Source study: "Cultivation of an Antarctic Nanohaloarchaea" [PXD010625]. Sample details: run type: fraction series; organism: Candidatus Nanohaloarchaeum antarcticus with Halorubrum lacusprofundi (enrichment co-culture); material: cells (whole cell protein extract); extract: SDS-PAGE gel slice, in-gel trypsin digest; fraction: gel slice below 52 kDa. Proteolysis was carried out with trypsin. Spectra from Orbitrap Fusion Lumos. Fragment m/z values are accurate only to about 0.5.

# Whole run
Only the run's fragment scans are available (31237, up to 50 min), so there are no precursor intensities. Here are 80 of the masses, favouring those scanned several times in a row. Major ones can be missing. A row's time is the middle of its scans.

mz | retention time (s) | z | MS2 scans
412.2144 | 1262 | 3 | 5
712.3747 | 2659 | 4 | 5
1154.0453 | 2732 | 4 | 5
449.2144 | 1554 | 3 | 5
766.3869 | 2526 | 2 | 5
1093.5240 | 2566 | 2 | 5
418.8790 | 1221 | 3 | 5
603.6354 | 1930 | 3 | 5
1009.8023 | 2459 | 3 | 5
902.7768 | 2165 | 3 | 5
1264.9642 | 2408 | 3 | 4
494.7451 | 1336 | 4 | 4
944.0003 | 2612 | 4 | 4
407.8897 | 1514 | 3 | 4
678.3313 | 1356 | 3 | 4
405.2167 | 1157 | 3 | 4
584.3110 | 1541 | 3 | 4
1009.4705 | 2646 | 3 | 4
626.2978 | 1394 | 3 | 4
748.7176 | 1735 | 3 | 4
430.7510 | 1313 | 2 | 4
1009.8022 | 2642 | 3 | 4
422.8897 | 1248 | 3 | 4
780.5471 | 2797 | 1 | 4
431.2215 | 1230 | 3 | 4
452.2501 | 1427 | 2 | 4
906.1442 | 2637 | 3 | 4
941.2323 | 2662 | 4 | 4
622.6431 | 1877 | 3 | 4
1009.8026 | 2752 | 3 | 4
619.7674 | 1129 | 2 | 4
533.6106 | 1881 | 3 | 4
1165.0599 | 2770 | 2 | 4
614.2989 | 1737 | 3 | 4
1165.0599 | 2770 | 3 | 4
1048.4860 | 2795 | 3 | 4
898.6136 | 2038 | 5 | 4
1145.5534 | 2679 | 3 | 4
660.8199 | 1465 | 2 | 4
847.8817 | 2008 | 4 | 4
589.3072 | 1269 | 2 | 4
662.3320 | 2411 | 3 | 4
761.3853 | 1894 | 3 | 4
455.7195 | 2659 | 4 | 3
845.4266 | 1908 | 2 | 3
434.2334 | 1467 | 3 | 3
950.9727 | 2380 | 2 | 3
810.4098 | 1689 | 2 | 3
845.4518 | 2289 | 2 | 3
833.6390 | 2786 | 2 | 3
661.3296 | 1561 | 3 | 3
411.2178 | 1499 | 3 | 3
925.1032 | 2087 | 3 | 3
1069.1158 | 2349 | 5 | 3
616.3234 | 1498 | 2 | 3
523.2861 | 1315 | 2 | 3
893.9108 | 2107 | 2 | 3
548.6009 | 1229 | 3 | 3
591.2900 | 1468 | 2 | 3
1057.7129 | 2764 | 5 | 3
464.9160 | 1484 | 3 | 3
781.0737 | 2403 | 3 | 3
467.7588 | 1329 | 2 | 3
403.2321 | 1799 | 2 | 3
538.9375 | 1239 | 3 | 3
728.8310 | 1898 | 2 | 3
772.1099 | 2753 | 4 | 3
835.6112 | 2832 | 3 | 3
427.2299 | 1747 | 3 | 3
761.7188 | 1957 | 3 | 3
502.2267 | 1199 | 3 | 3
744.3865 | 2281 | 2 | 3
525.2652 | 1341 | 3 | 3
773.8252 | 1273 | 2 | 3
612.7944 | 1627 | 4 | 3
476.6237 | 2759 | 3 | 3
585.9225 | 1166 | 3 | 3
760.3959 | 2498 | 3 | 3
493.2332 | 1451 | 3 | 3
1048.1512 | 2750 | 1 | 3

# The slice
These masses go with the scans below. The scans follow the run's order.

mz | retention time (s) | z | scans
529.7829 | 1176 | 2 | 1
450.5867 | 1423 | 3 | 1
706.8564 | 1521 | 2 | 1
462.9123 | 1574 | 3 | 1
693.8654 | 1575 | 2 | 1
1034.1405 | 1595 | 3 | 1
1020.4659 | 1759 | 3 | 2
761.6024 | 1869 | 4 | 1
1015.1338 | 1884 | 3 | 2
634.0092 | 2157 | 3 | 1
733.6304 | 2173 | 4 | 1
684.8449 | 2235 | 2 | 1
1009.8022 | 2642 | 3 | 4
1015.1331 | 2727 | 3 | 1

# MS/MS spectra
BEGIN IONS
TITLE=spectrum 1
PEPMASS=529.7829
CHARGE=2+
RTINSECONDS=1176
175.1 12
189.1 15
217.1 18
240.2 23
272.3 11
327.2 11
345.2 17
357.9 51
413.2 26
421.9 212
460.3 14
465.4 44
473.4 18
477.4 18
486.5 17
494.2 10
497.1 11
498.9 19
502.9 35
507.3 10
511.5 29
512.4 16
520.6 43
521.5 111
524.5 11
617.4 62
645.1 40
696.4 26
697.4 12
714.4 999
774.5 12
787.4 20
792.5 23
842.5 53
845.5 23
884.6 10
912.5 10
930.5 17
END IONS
Suggested sequence: SEKPSGGAGLR, probability 99%
Matched peaks:
y8: 714.4
y9++: 421.9
y7: 617.4
y9: 842.5

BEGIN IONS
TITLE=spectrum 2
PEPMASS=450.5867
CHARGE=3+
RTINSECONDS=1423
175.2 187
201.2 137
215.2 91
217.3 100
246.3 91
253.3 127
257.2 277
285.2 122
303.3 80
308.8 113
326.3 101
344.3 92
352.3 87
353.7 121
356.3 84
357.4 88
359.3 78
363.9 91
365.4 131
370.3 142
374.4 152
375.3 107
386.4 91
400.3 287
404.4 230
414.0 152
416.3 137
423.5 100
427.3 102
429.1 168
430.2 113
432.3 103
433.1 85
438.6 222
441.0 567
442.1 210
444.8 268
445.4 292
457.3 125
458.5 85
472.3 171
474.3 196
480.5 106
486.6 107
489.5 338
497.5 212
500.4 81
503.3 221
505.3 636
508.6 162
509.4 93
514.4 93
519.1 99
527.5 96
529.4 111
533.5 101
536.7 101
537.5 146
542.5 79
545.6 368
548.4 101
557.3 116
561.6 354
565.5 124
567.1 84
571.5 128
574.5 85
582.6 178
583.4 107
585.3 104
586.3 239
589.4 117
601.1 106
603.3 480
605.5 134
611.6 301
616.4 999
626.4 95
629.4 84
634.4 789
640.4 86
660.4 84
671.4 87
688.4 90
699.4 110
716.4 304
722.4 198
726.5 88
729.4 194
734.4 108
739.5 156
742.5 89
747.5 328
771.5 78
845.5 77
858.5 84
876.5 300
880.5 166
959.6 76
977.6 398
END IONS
Suggested sequence: KMLTEIETTKR, probability 99%
Matched peaks:
y5: 634.4
y4: 505.3
b5: 603.3
y8: 977.6
y9++: 545.6
y8++: 489.5
y6: 747.5
b6: 716.4
y10++: 611.6
y7: 876.5
b4: 474.3
y1: 175.2
y6++: 374.4
b4-NH3: 457.3
y2-H2O: 285.2
b7++: 423.5
y2: 303.3
b7: 845.5
y8-H2O: 959.6

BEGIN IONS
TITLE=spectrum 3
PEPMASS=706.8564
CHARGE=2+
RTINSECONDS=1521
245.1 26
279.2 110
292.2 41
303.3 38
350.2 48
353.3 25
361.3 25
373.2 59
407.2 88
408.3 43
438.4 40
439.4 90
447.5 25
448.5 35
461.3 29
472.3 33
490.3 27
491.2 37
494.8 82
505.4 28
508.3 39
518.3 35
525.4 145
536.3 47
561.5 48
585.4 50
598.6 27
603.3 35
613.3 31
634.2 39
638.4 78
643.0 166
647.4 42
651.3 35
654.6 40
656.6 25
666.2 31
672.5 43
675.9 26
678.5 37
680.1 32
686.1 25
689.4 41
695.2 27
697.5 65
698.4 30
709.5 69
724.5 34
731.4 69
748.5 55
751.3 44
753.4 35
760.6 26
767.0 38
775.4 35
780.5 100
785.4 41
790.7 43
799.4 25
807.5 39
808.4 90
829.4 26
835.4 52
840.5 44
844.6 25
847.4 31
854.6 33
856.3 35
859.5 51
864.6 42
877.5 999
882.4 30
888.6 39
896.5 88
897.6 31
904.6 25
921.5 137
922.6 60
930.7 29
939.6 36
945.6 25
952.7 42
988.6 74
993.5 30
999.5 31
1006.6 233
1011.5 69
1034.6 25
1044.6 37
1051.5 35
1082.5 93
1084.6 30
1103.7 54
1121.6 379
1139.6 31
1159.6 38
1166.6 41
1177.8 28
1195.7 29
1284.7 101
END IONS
Suggested sequence: GAYDEPAAISYKK, probability 99%
Matched peaks:
y8: 877.5
y10: 1121.6
y9: 1006.6
y11++: 643.0
y4: 525.4
y11: 1284.7
y7: 780.5
y8++: 439.4
b4: 407.2
y9-H2O++: 494.8
y5: 638.4
y9-H2O: 988.6
y6: 709.5
y10-H2O: 1103.7
y8-H2O: 859.5
b5: 536.3
b3: 292.2
y3: 438.4
b9: 888.6
b8: 775.4
b5-H2O: 518.3

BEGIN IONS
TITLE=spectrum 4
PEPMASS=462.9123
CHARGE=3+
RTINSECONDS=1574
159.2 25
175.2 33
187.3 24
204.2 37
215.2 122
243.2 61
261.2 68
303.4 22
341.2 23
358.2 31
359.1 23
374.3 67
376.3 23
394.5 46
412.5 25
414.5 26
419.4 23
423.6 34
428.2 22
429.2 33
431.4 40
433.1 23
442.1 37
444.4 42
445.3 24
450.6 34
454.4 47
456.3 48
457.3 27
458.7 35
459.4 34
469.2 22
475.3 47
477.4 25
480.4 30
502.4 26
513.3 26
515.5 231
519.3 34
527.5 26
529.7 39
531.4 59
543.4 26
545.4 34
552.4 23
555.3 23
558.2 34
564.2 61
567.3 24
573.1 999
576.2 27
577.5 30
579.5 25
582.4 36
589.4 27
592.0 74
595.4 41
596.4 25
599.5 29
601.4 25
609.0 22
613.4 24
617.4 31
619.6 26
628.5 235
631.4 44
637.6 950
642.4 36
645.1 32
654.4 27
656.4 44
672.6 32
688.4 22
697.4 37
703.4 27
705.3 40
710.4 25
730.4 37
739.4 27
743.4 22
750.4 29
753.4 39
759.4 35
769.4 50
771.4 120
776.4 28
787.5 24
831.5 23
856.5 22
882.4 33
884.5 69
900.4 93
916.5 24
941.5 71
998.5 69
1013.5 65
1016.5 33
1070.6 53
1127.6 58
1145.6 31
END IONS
Suggested sequence: LEDLERGAELGGK, probability 99%
Matched peaks:
y11++: 573.1
y12++: 637.6
y12-H2O++: 628.5
y10++: 515.5
a2: 215.2
b8: 884.5
y3: 261.2
y4: 374.3
b9: 1013.5
y7: 631.4
y2: 204.2
b3: 358.2
y9: 916.5
y8: 787.5

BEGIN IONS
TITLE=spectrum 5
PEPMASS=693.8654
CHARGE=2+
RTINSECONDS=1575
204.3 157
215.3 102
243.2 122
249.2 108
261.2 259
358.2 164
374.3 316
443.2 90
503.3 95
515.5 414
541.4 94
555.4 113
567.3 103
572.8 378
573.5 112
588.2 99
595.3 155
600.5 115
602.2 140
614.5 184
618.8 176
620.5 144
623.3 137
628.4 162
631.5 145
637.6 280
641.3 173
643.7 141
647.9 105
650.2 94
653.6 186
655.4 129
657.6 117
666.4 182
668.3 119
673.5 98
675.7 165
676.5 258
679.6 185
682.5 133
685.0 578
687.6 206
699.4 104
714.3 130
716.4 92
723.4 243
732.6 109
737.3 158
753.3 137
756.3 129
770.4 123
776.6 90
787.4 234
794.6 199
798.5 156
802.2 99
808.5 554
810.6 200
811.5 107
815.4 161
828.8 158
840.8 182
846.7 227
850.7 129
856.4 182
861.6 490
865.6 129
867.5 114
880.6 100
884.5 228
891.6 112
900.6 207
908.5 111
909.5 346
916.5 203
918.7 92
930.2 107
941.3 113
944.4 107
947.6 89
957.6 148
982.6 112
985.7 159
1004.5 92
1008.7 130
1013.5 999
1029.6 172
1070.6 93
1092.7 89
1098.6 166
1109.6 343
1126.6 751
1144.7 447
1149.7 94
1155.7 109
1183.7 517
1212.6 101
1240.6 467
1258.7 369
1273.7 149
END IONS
Same neutral mass as scan 4, in a different charge state and at about the same time. Recurring here: that scan's y3, y4, y7, y8, y9, y10++, y11++ and y12++.
Suggested sequence: LEDLERGAELGGK, probability 99%
Matched peaks:
b9: 1013.5
b10: 1126.6
prec-H2O++: 685.0
b11: 1183.7
b12: 1240.6
y11: 1144.7
y10++: 515.5
y11++: 572.8
y4: 374.3
y12++: 637.6
y3: 261.2
y8: 787.4
b8: 884.5
y9: 916.5
y10: 1029.6
b3: 358.2
y2: 204.3
y12: 1273.7
y7: 631.5
y8-NH3: 770.4
b2: 243.2
b8-NH3: 867.5
a2: 215.3
y5: 503.3

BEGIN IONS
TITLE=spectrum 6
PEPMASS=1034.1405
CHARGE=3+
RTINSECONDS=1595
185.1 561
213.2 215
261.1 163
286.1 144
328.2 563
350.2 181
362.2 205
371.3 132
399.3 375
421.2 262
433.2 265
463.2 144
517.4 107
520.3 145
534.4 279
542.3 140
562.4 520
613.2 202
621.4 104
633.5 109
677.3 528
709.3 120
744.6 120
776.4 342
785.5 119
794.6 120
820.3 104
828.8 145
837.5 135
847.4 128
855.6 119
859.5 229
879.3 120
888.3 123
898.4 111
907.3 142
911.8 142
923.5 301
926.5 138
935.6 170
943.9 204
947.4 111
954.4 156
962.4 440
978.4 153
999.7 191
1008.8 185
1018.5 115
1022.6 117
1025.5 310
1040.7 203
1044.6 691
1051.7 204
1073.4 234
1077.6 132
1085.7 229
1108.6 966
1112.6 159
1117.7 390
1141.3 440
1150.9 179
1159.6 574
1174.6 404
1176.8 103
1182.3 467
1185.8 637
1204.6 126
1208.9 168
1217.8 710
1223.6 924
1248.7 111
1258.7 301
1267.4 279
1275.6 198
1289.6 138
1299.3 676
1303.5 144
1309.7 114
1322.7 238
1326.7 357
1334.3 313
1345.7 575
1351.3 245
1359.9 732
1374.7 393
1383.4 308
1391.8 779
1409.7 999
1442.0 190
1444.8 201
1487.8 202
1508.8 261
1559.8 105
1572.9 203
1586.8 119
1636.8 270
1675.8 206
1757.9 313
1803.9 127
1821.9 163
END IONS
Suggested sequence: IVDAYAE(cam)AMEEGKGAVSVDGQM(ox)VDEATNK, probability 30%; alternatively IVDAYAEAM(cam)EEGKGAVSVDGQM(ox)VDEATNK, probability 25%; alternatively IVDAYAEAME(cam)EGKGAVSVDGQM(ox)VDEATNK, probability 10%; alternatively IVDAYAEAMEE(cam)GKGAVSVDGQM(ox)VDEATNK, probability 5%
Localization is not certain.
Matched peaks for the first candidate:
y13: 1409.7
y10: 1108.6
y11: 1223.6
b3: 328.2
a2: 185.1
y6: 677.3
y5 or b5: 562.4
y22++: 1141.3
b4: 399.3
y7: 776.4
b20++: 1025.5
y8: 923.5
y16: 1636.8
y4: 433.2
y14: 1508.8
y12: 1322.7
b2: 213.2
y3: 362.2
y20++: 1040.7
y27++: 1444.8
y18: 1821.9
y2: 261.1
y18++: 911.8
b16-H2O++: 837.5
a4: 371.3
y24+++: 847.4
y18-H2O: 1803.9
b6: 633.5

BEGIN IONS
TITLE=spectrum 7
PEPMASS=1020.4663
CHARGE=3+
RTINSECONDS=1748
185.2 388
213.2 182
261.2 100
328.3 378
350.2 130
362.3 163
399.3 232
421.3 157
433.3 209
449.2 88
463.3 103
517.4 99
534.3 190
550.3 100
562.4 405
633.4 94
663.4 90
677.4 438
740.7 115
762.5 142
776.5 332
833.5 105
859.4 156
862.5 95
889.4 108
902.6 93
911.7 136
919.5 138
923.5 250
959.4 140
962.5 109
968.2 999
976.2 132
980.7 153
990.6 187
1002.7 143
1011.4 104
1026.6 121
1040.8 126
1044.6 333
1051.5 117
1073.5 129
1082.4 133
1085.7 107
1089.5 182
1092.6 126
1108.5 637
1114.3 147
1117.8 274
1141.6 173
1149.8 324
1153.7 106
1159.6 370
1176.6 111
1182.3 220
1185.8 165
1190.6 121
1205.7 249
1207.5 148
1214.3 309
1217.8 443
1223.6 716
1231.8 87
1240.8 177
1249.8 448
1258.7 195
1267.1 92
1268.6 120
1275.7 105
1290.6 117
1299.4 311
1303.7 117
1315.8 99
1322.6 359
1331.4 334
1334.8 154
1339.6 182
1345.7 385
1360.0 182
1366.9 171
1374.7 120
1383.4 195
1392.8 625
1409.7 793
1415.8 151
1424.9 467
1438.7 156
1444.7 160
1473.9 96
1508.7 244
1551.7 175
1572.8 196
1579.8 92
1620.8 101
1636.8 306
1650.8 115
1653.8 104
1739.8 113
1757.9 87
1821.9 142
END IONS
Suggested sequence: IVDAYAEAM(ox)EEGKGAVSVDGQM(ox)VDEATNK, probability 99%
Matched peaks:
y13: 1409.7
y11: 1223.6
y10: 1108.5
y24++ or b24++: 1249.8
y6: 677.4
y5 or b5: 562.4
a2: 185.2
b3: 328.3
y12: 1322.6
y25++: 1331.4
y7 or b15++: 776.5
y22++: 1149.8
y23++: 1214.3
y16: 1636.8
y8: 923.5
y14: 1508.7
b4: 399.3
y4: 433.3
a5: 534.3
b2: 213.2
b24-H2O++ or y24-H2O++: 1240.8
b15: 1551.7
y26++: 1366.9
y3: 362.3
y21++: 1114.3
b7: 762.5
y18: 1821.9
y18++ or y26+++: 911.7
y19++: 976.2
y20++: 1040.8
y9: 1051.5
b16: 1650.8
b9-H2O: 962.5
b8: 833.5
y2: 261.2
y28++: 1473.9
b6: 633.4
y18-H2O++: 902.6
y15: 1579.8

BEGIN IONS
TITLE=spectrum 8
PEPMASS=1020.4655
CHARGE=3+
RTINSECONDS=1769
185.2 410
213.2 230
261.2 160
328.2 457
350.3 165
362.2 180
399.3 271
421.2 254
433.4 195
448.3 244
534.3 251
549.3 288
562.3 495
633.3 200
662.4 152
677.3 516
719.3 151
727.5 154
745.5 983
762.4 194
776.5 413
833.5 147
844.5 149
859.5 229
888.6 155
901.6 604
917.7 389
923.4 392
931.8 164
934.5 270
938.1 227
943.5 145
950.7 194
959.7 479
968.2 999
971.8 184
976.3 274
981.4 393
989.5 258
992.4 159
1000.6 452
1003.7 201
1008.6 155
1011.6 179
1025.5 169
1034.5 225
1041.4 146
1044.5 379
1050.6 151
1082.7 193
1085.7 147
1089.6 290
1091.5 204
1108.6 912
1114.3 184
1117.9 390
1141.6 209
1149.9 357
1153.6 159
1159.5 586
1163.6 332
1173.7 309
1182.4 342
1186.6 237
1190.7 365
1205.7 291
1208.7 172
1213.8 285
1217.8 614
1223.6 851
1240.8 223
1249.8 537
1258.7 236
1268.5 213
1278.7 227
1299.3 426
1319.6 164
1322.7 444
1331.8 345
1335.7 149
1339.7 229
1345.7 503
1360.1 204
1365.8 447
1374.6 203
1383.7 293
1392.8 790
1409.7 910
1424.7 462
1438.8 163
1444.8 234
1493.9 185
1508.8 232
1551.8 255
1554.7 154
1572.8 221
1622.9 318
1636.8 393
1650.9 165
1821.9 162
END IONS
The same precursor as scan 7 and at about the same time. The peaks in common include scan 7's y11, y12, y13, y14, y16, y18, y21++ and y22++.
Suggested sequence: IVDAYAEAM(ox)EEGKGAVSVDGQM(ox)VDEATNK, probability 99%
Matched peaks:
y10: 1108.6
y13: 1409.7
y11: 1223.6
y24++ or b24++: 1249.8
y6: 677.3
y5 or b5: 562.3
b3: 328.2
y12: 1322.7
y7: 776.5
a2: 185.2
y16: 1636.8
y8: 923.4
y22++: 1149.9
y19++ or b19++: 976.3
b4: 399.3
b15: 1551.8
a5: 534.3
y14: 1508.8
b2: 213.2
y9-NH3: 1034.5
b24-H2O++ or y24-H2O++: 1240.8
b10-H2O or y10-NH3: 1091.5
b6: 633.3
y4: 433.4
b7: 762.4
y21++: 1114.3
y3: 362.2
b16: 1650.9
y18: 1821.9
y2: 261.2
b8: 833.5

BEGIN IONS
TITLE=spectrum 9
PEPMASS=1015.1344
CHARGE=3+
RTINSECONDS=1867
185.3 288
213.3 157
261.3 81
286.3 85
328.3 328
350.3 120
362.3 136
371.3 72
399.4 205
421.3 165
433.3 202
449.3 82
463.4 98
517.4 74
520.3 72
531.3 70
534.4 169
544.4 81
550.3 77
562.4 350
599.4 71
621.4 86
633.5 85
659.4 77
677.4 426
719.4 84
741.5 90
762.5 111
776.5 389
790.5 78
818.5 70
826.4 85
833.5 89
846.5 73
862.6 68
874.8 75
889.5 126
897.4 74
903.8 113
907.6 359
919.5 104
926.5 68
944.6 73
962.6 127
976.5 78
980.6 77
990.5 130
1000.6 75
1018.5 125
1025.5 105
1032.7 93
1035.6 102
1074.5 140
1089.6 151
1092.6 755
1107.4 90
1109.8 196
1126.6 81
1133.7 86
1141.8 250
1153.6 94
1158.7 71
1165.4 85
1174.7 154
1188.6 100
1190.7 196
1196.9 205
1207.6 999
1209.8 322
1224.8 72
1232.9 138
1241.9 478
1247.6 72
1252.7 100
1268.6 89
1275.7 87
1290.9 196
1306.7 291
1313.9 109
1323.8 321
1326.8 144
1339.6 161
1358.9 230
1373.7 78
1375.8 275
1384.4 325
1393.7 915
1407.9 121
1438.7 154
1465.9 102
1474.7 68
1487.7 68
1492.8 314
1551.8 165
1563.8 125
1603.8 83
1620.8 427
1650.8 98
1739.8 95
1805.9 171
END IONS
Relative to scan 8, the neutral mass is about 15.99 Da lighter. Shared peaks include that scan's b8, b15, b16, y2, y3, y4, y6 and y7. Moved by the same mass: scan 8's y8 to 907.6, y10 to 1092.6, y11 to 1207.6, y12 to 1306.7, y13 to 1393.7.
Suggested sequence: IVDAYAEAM(ox)EEGKGAVSVDGQMVDEATNK, probability 99%
Matched peaks:
y11: 1207.6
y13: 1393.7
y10: 1092.6
b24++ or y24++: 1241.9
y16: 1620.8
y6: 677.4
y7: 776.5
y8: 907.6
y5 or b5: 562.4
b3: 328.3
y14: 1492.8
y12: 1306.7
a2: 185.3
y13-H2O: 1375.8
y22++: 1141.8
y26++: 1358.9
b4: 399.4
y4: 433.3
y11-NH3: 1190.7
y18: 1805.9
a5: 534.4
b15: 1551.8
b2: 213.3
y10-H2O: 1074.5
b24-H2O++ or y24-H2O++: 1232.9
y3: 362.3
b9-H2O: 962.6
y8-H2O: 889.5
y9-NH3: 1018.5
y15: 1563.8
y18++: 903.8
b7: 762.5
y9: 1035.6
y28++: 1465.9
b16: 1650.8
y20++: 1032.7
b8: 833.5
b6: 633.5
y2: 261.3
b5-H2O or y5-H2O: 544.4
b19++: 976.5
y6-H2O: 659.4
b9: 980.6
y27+++: 944.6
a4: 371.3
y14-H2O: 1474.7

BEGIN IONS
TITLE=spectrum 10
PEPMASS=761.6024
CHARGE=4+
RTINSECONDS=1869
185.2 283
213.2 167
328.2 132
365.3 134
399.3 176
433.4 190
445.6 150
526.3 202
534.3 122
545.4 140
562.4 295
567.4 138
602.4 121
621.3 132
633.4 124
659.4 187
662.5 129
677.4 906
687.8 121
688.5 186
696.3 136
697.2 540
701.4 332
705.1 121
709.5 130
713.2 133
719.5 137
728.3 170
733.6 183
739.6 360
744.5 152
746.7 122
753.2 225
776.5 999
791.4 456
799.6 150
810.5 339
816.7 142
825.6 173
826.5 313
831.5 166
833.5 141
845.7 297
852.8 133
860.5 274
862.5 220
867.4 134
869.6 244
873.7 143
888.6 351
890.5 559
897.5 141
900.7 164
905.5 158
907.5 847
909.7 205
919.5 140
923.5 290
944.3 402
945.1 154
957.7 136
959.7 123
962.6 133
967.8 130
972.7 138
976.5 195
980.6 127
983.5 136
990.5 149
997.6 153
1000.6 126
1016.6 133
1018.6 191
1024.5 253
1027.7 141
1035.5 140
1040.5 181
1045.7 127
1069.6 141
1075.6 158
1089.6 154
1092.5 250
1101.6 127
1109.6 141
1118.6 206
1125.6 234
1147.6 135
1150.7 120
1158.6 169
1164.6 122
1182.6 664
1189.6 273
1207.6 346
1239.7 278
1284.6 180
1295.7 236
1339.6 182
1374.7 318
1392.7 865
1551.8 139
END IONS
Same neutral mass as scan 9, at another charge and at about the same time. Shared peaks include that scan's b19++, y4, y6, y7, y8, y9, y10 and y11.
Suggested sequence: IVDAYAEAM(ox)EEGKGAVSVDGQMVDEATNK, probability 99%
Matched peaks:
y7: 776.5
y6: 677.4
y8: 907.5
y8-NH3: 890.5
y11: 1207.6
y5 or b5: 562.4
a2: 185.2
b17-H2O++: 860.5
y10: 1092.5
b17++: 869.6
b12: 1295.7
b22-H2O++: 1125.6
b19++: 976.5
y9-NH3: 1018.6
y4: 433.4
b4: 399.3
b2: 213.2
b7-H2O: 744.5
b10: 1109.6
b8: 833.5
y9: 1035.5
b15: 1551.8
b3: 328.2
b9: 980.6
b6: 633.4
a5: 534.3

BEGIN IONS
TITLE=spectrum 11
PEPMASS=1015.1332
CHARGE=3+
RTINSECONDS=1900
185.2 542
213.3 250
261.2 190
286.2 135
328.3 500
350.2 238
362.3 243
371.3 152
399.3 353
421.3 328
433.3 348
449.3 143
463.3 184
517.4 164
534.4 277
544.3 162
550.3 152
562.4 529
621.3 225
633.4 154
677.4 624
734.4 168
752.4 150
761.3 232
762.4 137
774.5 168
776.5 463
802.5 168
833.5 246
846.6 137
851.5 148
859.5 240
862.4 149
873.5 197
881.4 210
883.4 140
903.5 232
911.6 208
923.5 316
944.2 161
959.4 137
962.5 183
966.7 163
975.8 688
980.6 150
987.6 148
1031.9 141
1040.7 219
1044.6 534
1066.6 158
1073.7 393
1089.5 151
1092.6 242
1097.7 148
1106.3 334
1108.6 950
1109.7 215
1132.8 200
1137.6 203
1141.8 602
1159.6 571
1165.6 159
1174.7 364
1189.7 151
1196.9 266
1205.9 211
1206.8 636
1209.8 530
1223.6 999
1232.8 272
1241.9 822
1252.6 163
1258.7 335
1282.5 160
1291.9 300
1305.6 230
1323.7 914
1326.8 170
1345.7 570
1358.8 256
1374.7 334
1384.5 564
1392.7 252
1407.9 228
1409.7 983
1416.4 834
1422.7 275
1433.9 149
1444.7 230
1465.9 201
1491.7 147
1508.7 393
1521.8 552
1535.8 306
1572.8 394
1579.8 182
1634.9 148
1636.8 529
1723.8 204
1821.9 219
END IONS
The same neutral mass as scan 10, in a different charge state. A modification may sit on another residue here, which would move the fragments between the two sites. Shared peaks include scan 10's b2, b3, b4, b6, b8, y4, y6 and y7.
Suggested sequence: IVDAYAEAMEEGKGAVSVDGQM(ox)VDEATNK, probability 99%
Matched peaks:
y11: 1223.6
y13: 1409.7
y10: 1108.6
y27++: 1416.4
y24++ or b24++: 1241.9
y6: 677.4
y22++: 1141.8
a2: 185.2
y5 or b5: 562.4
y16: 1636.8
b3: 328.3
y7: 776.5
y14: 1508.7
b4: 399.3
y4: 433.3
y21++: 1106.3
y8: 923.5
b15: 1535.8
a5: 534.4
b24-H2O++ or y24-H2O++: 1232.8
y26++: 1358.8
b2: 213.3
b8: 833.5
y3: 362.3
y12-NH3: 1305.6
b13 or y27-NH3++: 1407.9
y18: 1821.9
y20++: 1040.7
y10 13C: 1109.7
y18++: 911.6
y28++: 1465.9
y22-H2O++: 1132.8
y2: 261.2
y15: 1579.8
a7: 734.4
b5-H2O or y5-H2O: 544.3
b6: 633.4
a4: 371.3
b16: 1634.9
y14-NH3: 1491.7

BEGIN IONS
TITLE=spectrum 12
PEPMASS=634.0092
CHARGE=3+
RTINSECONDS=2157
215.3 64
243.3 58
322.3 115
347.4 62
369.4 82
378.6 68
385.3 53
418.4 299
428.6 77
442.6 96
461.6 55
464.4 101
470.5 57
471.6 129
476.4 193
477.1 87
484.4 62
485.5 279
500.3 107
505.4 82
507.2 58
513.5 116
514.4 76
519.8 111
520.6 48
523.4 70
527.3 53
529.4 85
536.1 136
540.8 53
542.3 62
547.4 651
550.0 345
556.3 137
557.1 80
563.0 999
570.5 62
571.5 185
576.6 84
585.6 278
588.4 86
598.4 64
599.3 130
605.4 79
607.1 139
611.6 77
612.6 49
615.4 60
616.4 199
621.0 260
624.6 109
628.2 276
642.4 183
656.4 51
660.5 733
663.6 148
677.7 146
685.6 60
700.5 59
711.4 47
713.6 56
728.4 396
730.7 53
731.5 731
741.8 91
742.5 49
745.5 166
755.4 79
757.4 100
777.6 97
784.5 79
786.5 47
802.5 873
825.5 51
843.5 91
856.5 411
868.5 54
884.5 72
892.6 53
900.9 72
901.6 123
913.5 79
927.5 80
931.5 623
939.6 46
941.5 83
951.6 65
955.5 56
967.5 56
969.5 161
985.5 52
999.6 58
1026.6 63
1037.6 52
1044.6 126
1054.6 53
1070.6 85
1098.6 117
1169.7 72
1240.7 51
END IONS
Suggested sequence: VDERVEKLEAALEAATR, probability 99%
Matched peaks:
y15+++: 563.0
y8: 802.5
y6: 660.5
y7: 731.5
y5: 547.4
y9: 931.5
b7: 856.5
b6: 728.4
b9++: 550.0
y4: 418.4
b8++: 485.5
b10++: 585.6
prec-H2O+++: 628.2
b11++: 621.0
b8-H2O++: 476.4
y6-H2O or y12-H2O++: 642.4
b8: 969.5
b12++: 677.7
b5: 599.3
y10: 1044.6
b9: 1098.6
y14+++: 519.8
b4: 500.3
b14++: 777.6
y15++: 843.5
y5-H2O: 529.4
y8-H2O: 784.5
y9-H2O: 913.5
b10: 1169.7
b8-H2O: 951.6
b2: 215.3
y10-H2O: 1026.6
y3: 347.4
b11: 1240.7
b6-NH3: 711.4

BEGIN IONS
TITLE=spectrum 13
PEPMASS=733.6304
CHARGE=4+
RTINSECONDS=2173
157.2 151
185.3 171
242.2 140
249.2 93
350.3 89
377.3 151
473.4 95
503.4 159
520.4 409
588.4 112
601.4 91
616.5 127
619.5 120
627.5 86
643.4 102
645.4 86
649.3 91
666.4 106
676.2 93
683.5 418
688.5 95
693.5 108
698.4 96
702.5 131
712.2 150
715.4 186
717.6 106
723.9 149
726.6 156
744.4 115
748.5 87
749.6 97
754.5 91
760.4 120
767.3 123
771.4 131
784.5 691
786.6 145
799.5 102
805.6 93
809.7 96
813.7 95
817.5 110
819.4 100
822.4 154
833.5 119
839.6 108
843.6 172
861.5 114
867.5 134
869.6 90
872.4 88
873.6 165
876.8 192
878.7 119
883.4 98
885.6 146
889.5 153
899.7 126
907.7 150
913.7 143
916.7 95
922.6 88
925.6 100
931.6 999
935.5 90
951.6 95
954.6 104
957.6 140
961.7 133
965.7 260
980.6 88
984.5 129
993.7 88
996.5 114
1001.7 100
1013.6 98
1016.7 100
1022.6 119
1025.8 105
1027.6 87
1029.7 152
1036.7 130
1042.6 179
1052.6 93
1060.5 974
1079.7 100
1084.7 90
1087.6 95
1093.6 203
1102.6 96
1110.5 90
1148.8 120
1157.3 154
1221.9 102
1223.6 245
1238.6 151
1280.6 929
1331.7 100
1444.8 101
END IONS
Suggested sequence: M(ox)TQIEELEGQIAKLNDTQEQLVEKK, probability 99%
Matched peaks:
y7: 873.6
y4: 503.4
y6-H2O: 726.6
y14++: 822.4
y20++: 1157.3
b3: 377.3
y5: 616.5
b5: 619.5
y6 or b13++: 744.4
b7: 861.5
y21++: 1221.9
y12: 1444.8
y8: 1001.7
y11: 1331.7
y9: 1102.6
b2: 249.2
b5-H2O: 601.4
b6: 748.5

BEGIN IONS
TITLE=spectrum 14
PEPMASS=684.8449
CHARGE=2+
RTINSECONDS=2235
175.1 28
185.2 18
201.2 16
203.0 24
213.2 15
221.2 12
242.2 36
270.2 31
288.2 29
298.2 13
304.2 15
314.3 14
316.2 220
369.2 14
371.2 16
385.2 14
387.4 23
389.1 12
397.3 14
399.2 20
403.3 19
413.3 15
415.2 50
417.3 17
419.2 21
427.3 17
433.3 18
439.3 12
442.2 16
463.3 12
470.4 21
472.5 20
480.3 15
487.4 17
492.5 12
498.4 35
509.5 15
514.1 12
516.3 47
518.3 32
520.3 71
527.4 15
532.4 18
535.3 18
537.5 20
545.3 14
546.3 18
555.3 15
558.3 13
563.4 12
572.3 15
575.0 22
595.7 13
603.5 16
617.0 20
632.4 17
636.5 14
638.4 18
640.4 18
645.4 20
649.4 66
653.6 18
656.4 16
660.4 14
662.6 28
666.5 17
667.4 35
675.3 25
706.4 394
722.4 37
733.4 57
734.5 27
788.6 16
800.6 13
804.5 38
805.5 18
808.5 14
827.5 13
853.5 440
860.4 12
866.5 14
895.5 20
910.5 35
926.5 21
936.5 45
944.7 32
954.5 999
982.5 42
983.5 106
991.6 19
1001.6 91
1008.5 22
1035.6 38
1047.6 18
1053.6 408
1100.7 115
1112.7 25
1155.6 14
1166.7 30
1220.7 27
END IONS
Suggested sequence: SDIVTFGETMLR, probability 99%
Matched peaks:
y8: 954.5
y7: 853.5
y9: 1053.6
y6: 706.4
b3: 316.2
y4: 520.3
y5: 649.4
b4: 415.2
b5: 516.3
y8-H2O: 936.5
y9-H2O: 1035.6
b5-H2O: 498.4
y2-H2O: 270.2
y10: 1166.7
b2: 203.0
a4: 387.4
y3: 419.2

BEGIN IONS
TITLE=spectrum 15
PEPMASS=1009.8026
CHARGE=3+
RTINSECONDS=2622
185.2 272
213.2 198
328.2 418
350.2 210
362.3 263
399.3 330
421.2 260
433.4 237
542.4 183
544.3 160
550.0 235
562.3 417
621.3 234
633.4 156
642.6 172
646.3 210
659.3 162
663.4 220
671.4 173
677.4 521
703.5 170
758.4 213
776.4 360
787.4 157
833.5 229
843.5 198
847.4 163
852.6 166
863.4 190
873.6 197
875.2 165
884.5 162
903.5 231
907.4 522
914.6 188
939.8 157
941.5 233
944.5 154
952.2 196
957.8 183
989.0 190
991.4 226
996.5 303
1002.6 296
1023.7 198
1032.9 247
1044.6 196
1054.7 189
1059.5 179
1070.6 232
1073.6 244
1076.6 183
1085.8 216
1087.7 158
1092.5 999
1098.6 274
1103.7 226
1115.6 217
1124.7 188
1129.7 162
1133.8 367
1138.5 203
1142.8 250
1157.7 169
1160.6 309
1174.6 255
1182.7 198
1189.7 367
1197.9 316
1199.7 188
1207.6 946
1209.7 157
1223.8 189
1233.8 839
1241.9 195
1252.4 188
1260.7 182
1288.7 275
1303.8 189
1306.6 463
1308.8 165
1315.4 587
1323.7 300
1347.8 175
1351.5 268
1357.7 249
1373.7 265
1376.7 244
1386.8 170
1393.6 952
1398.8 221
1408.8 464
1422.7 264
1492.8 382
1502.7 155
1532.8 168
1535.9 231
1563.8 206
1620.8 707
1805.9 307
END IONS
Relative to scan 11, this peptide measures about 15.99 Da lighter. Shared peaks include that scan's b4, b6, b8, b15, y3, y4, y6 and y7. Moved by the same mass: that scan's y8 to 907.4, y10 to 1092.5, y11 to 1207.6, y13 to 1393.6, y14 to 1492.8.
Suggested sequence: IVDAYAEAMEEGKGAVSVDGQMVDEATNK, probability 99%
Matched peaks:
y10: 1092.5
y13: 1393.6
y11: 1207.6
y24++ or b24++: 1233.8
y16: 1620.8
y25++: 1315.4
y8: 907.4
y6: 677.4
y12: 1306.6
b3: 328.2
y5 or b5: 562.3
y14: 1492.8
y22++: 1133.8
y7: 776.4
b4: 399.3
y23++: 1197.9
y18: 1805.9
a2: 185.2
y3: 362.3
y13-NH3: 1376.7
y4: 433.4
y18++: 903.5
b15: 1535.9
b8: 833.5
y7-H2O: 758.4
y15: 1563.8
b2: 213.2
y20-H2O++: 1023.7
y22-H2O++: 1124.7
b17-H2O++: 852.6
y17++: 875.2
y6-H2O: 659.3
y5-H2O or b5-H2O: 544.3
b6: 633.4

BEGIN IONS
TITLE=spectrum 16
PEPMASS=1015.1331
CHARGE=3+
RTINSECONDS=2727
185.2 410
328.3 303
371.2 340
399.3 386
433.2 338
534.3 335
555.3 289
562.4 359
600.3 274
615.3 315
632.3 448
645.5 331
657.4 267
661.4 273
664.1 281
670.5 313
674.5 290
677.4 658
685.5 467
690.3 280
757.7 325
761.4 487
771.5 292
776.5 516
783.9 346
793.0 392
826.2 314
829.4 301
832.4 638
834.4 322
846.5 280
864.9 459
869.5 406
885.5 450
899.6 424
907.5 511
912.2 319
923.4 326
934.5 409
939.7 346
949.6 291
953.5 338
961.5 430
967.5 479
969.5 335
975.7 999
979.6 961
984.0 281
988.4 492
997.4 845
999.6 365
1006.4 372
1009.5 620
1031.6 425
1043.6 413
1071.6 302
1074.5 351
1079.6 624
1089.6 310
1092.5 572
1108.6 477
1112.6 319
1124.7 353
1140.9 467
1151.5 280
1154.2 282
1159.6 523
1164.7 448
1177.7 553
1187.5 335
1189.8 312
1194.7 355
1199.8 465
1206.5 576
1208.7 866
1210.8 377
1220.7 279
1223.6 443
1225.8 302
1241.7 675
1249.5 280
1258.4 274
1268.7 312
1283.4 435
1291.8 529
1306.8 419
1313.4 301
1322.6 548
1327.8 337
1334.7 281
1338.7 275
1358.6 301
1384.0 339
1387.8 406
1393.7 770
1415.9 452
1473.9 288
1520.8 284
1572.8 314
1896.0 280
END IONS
Same precursor as scan 11, but 14 min later. A modification may sit on another residue here, which would move the fragments between the two sites. Shared peaks include scan 11's b3, b4, y4, y6, y7 and y26++.
Suggested sequence: IVDAYAEAM(ox)EEGKGAVSVDGQMVDEATNK, probability 75%; alternatively IVDAYAEAMEEGKGAVSVDGQM(ox)VDEATNK, probability 15%
Localization is not certain.
Matched peaks for the first candidate:
y13: 1393.7
y24++ or b24++: 1241.7
y6: 677.4
prec-H2O+++: 1009.5
y10: 1092.5
y7: 776.5
y8: 907.5
a2: 185.2
b17++: 869.5
b4: 399.3
y5 or b5: 562.4
y4: 433.2
b16++: 826.2
b3: 328.3
y26++: 1358.6
b10++: 555.3

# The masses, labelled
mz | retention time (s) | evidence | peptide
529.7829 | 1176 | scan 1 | SEKPSGGAGLR
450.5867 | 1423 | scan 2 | KMLTEIETTKR
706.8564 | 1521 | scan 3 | GAYDEPAAISYKK
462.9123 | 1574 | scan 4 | LEDLERGAELGGK
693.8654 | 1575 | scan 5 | LEDLERGAELGGK
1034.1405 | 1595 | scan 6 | IVDAYAE(cam)AMEEGKGAVSVDGQM(ox)VDEATNK (only a guess)
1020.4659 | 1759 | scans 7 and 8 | IVDAYAEAM(ox)EEGKGAVSVDGQM(ox)VDEATNK
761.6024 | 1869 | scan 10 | IVDAYAEAM(ox)EEGKGAVSVDGQMVDEATNK
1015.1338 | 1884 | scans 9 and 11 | IVDAYAEAMEEGKGAVSVDGQM(ox)VDEATNK
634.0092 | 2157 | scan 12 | VDERVEKLEAALEAATR
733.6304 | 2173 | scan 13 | M(ox)TQIEELEGQIAKLNDTQEQLVEKK
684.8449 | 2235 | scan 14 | SDIVTFGETMLR
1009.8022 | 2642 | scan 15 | IVDAYAEAMEEGKGAVSVDGQMVDEATNK
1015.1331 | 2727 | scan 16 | IVDAYAEAM(ox)EEGKGAVSVDGQMVDEATNK (site uncertain)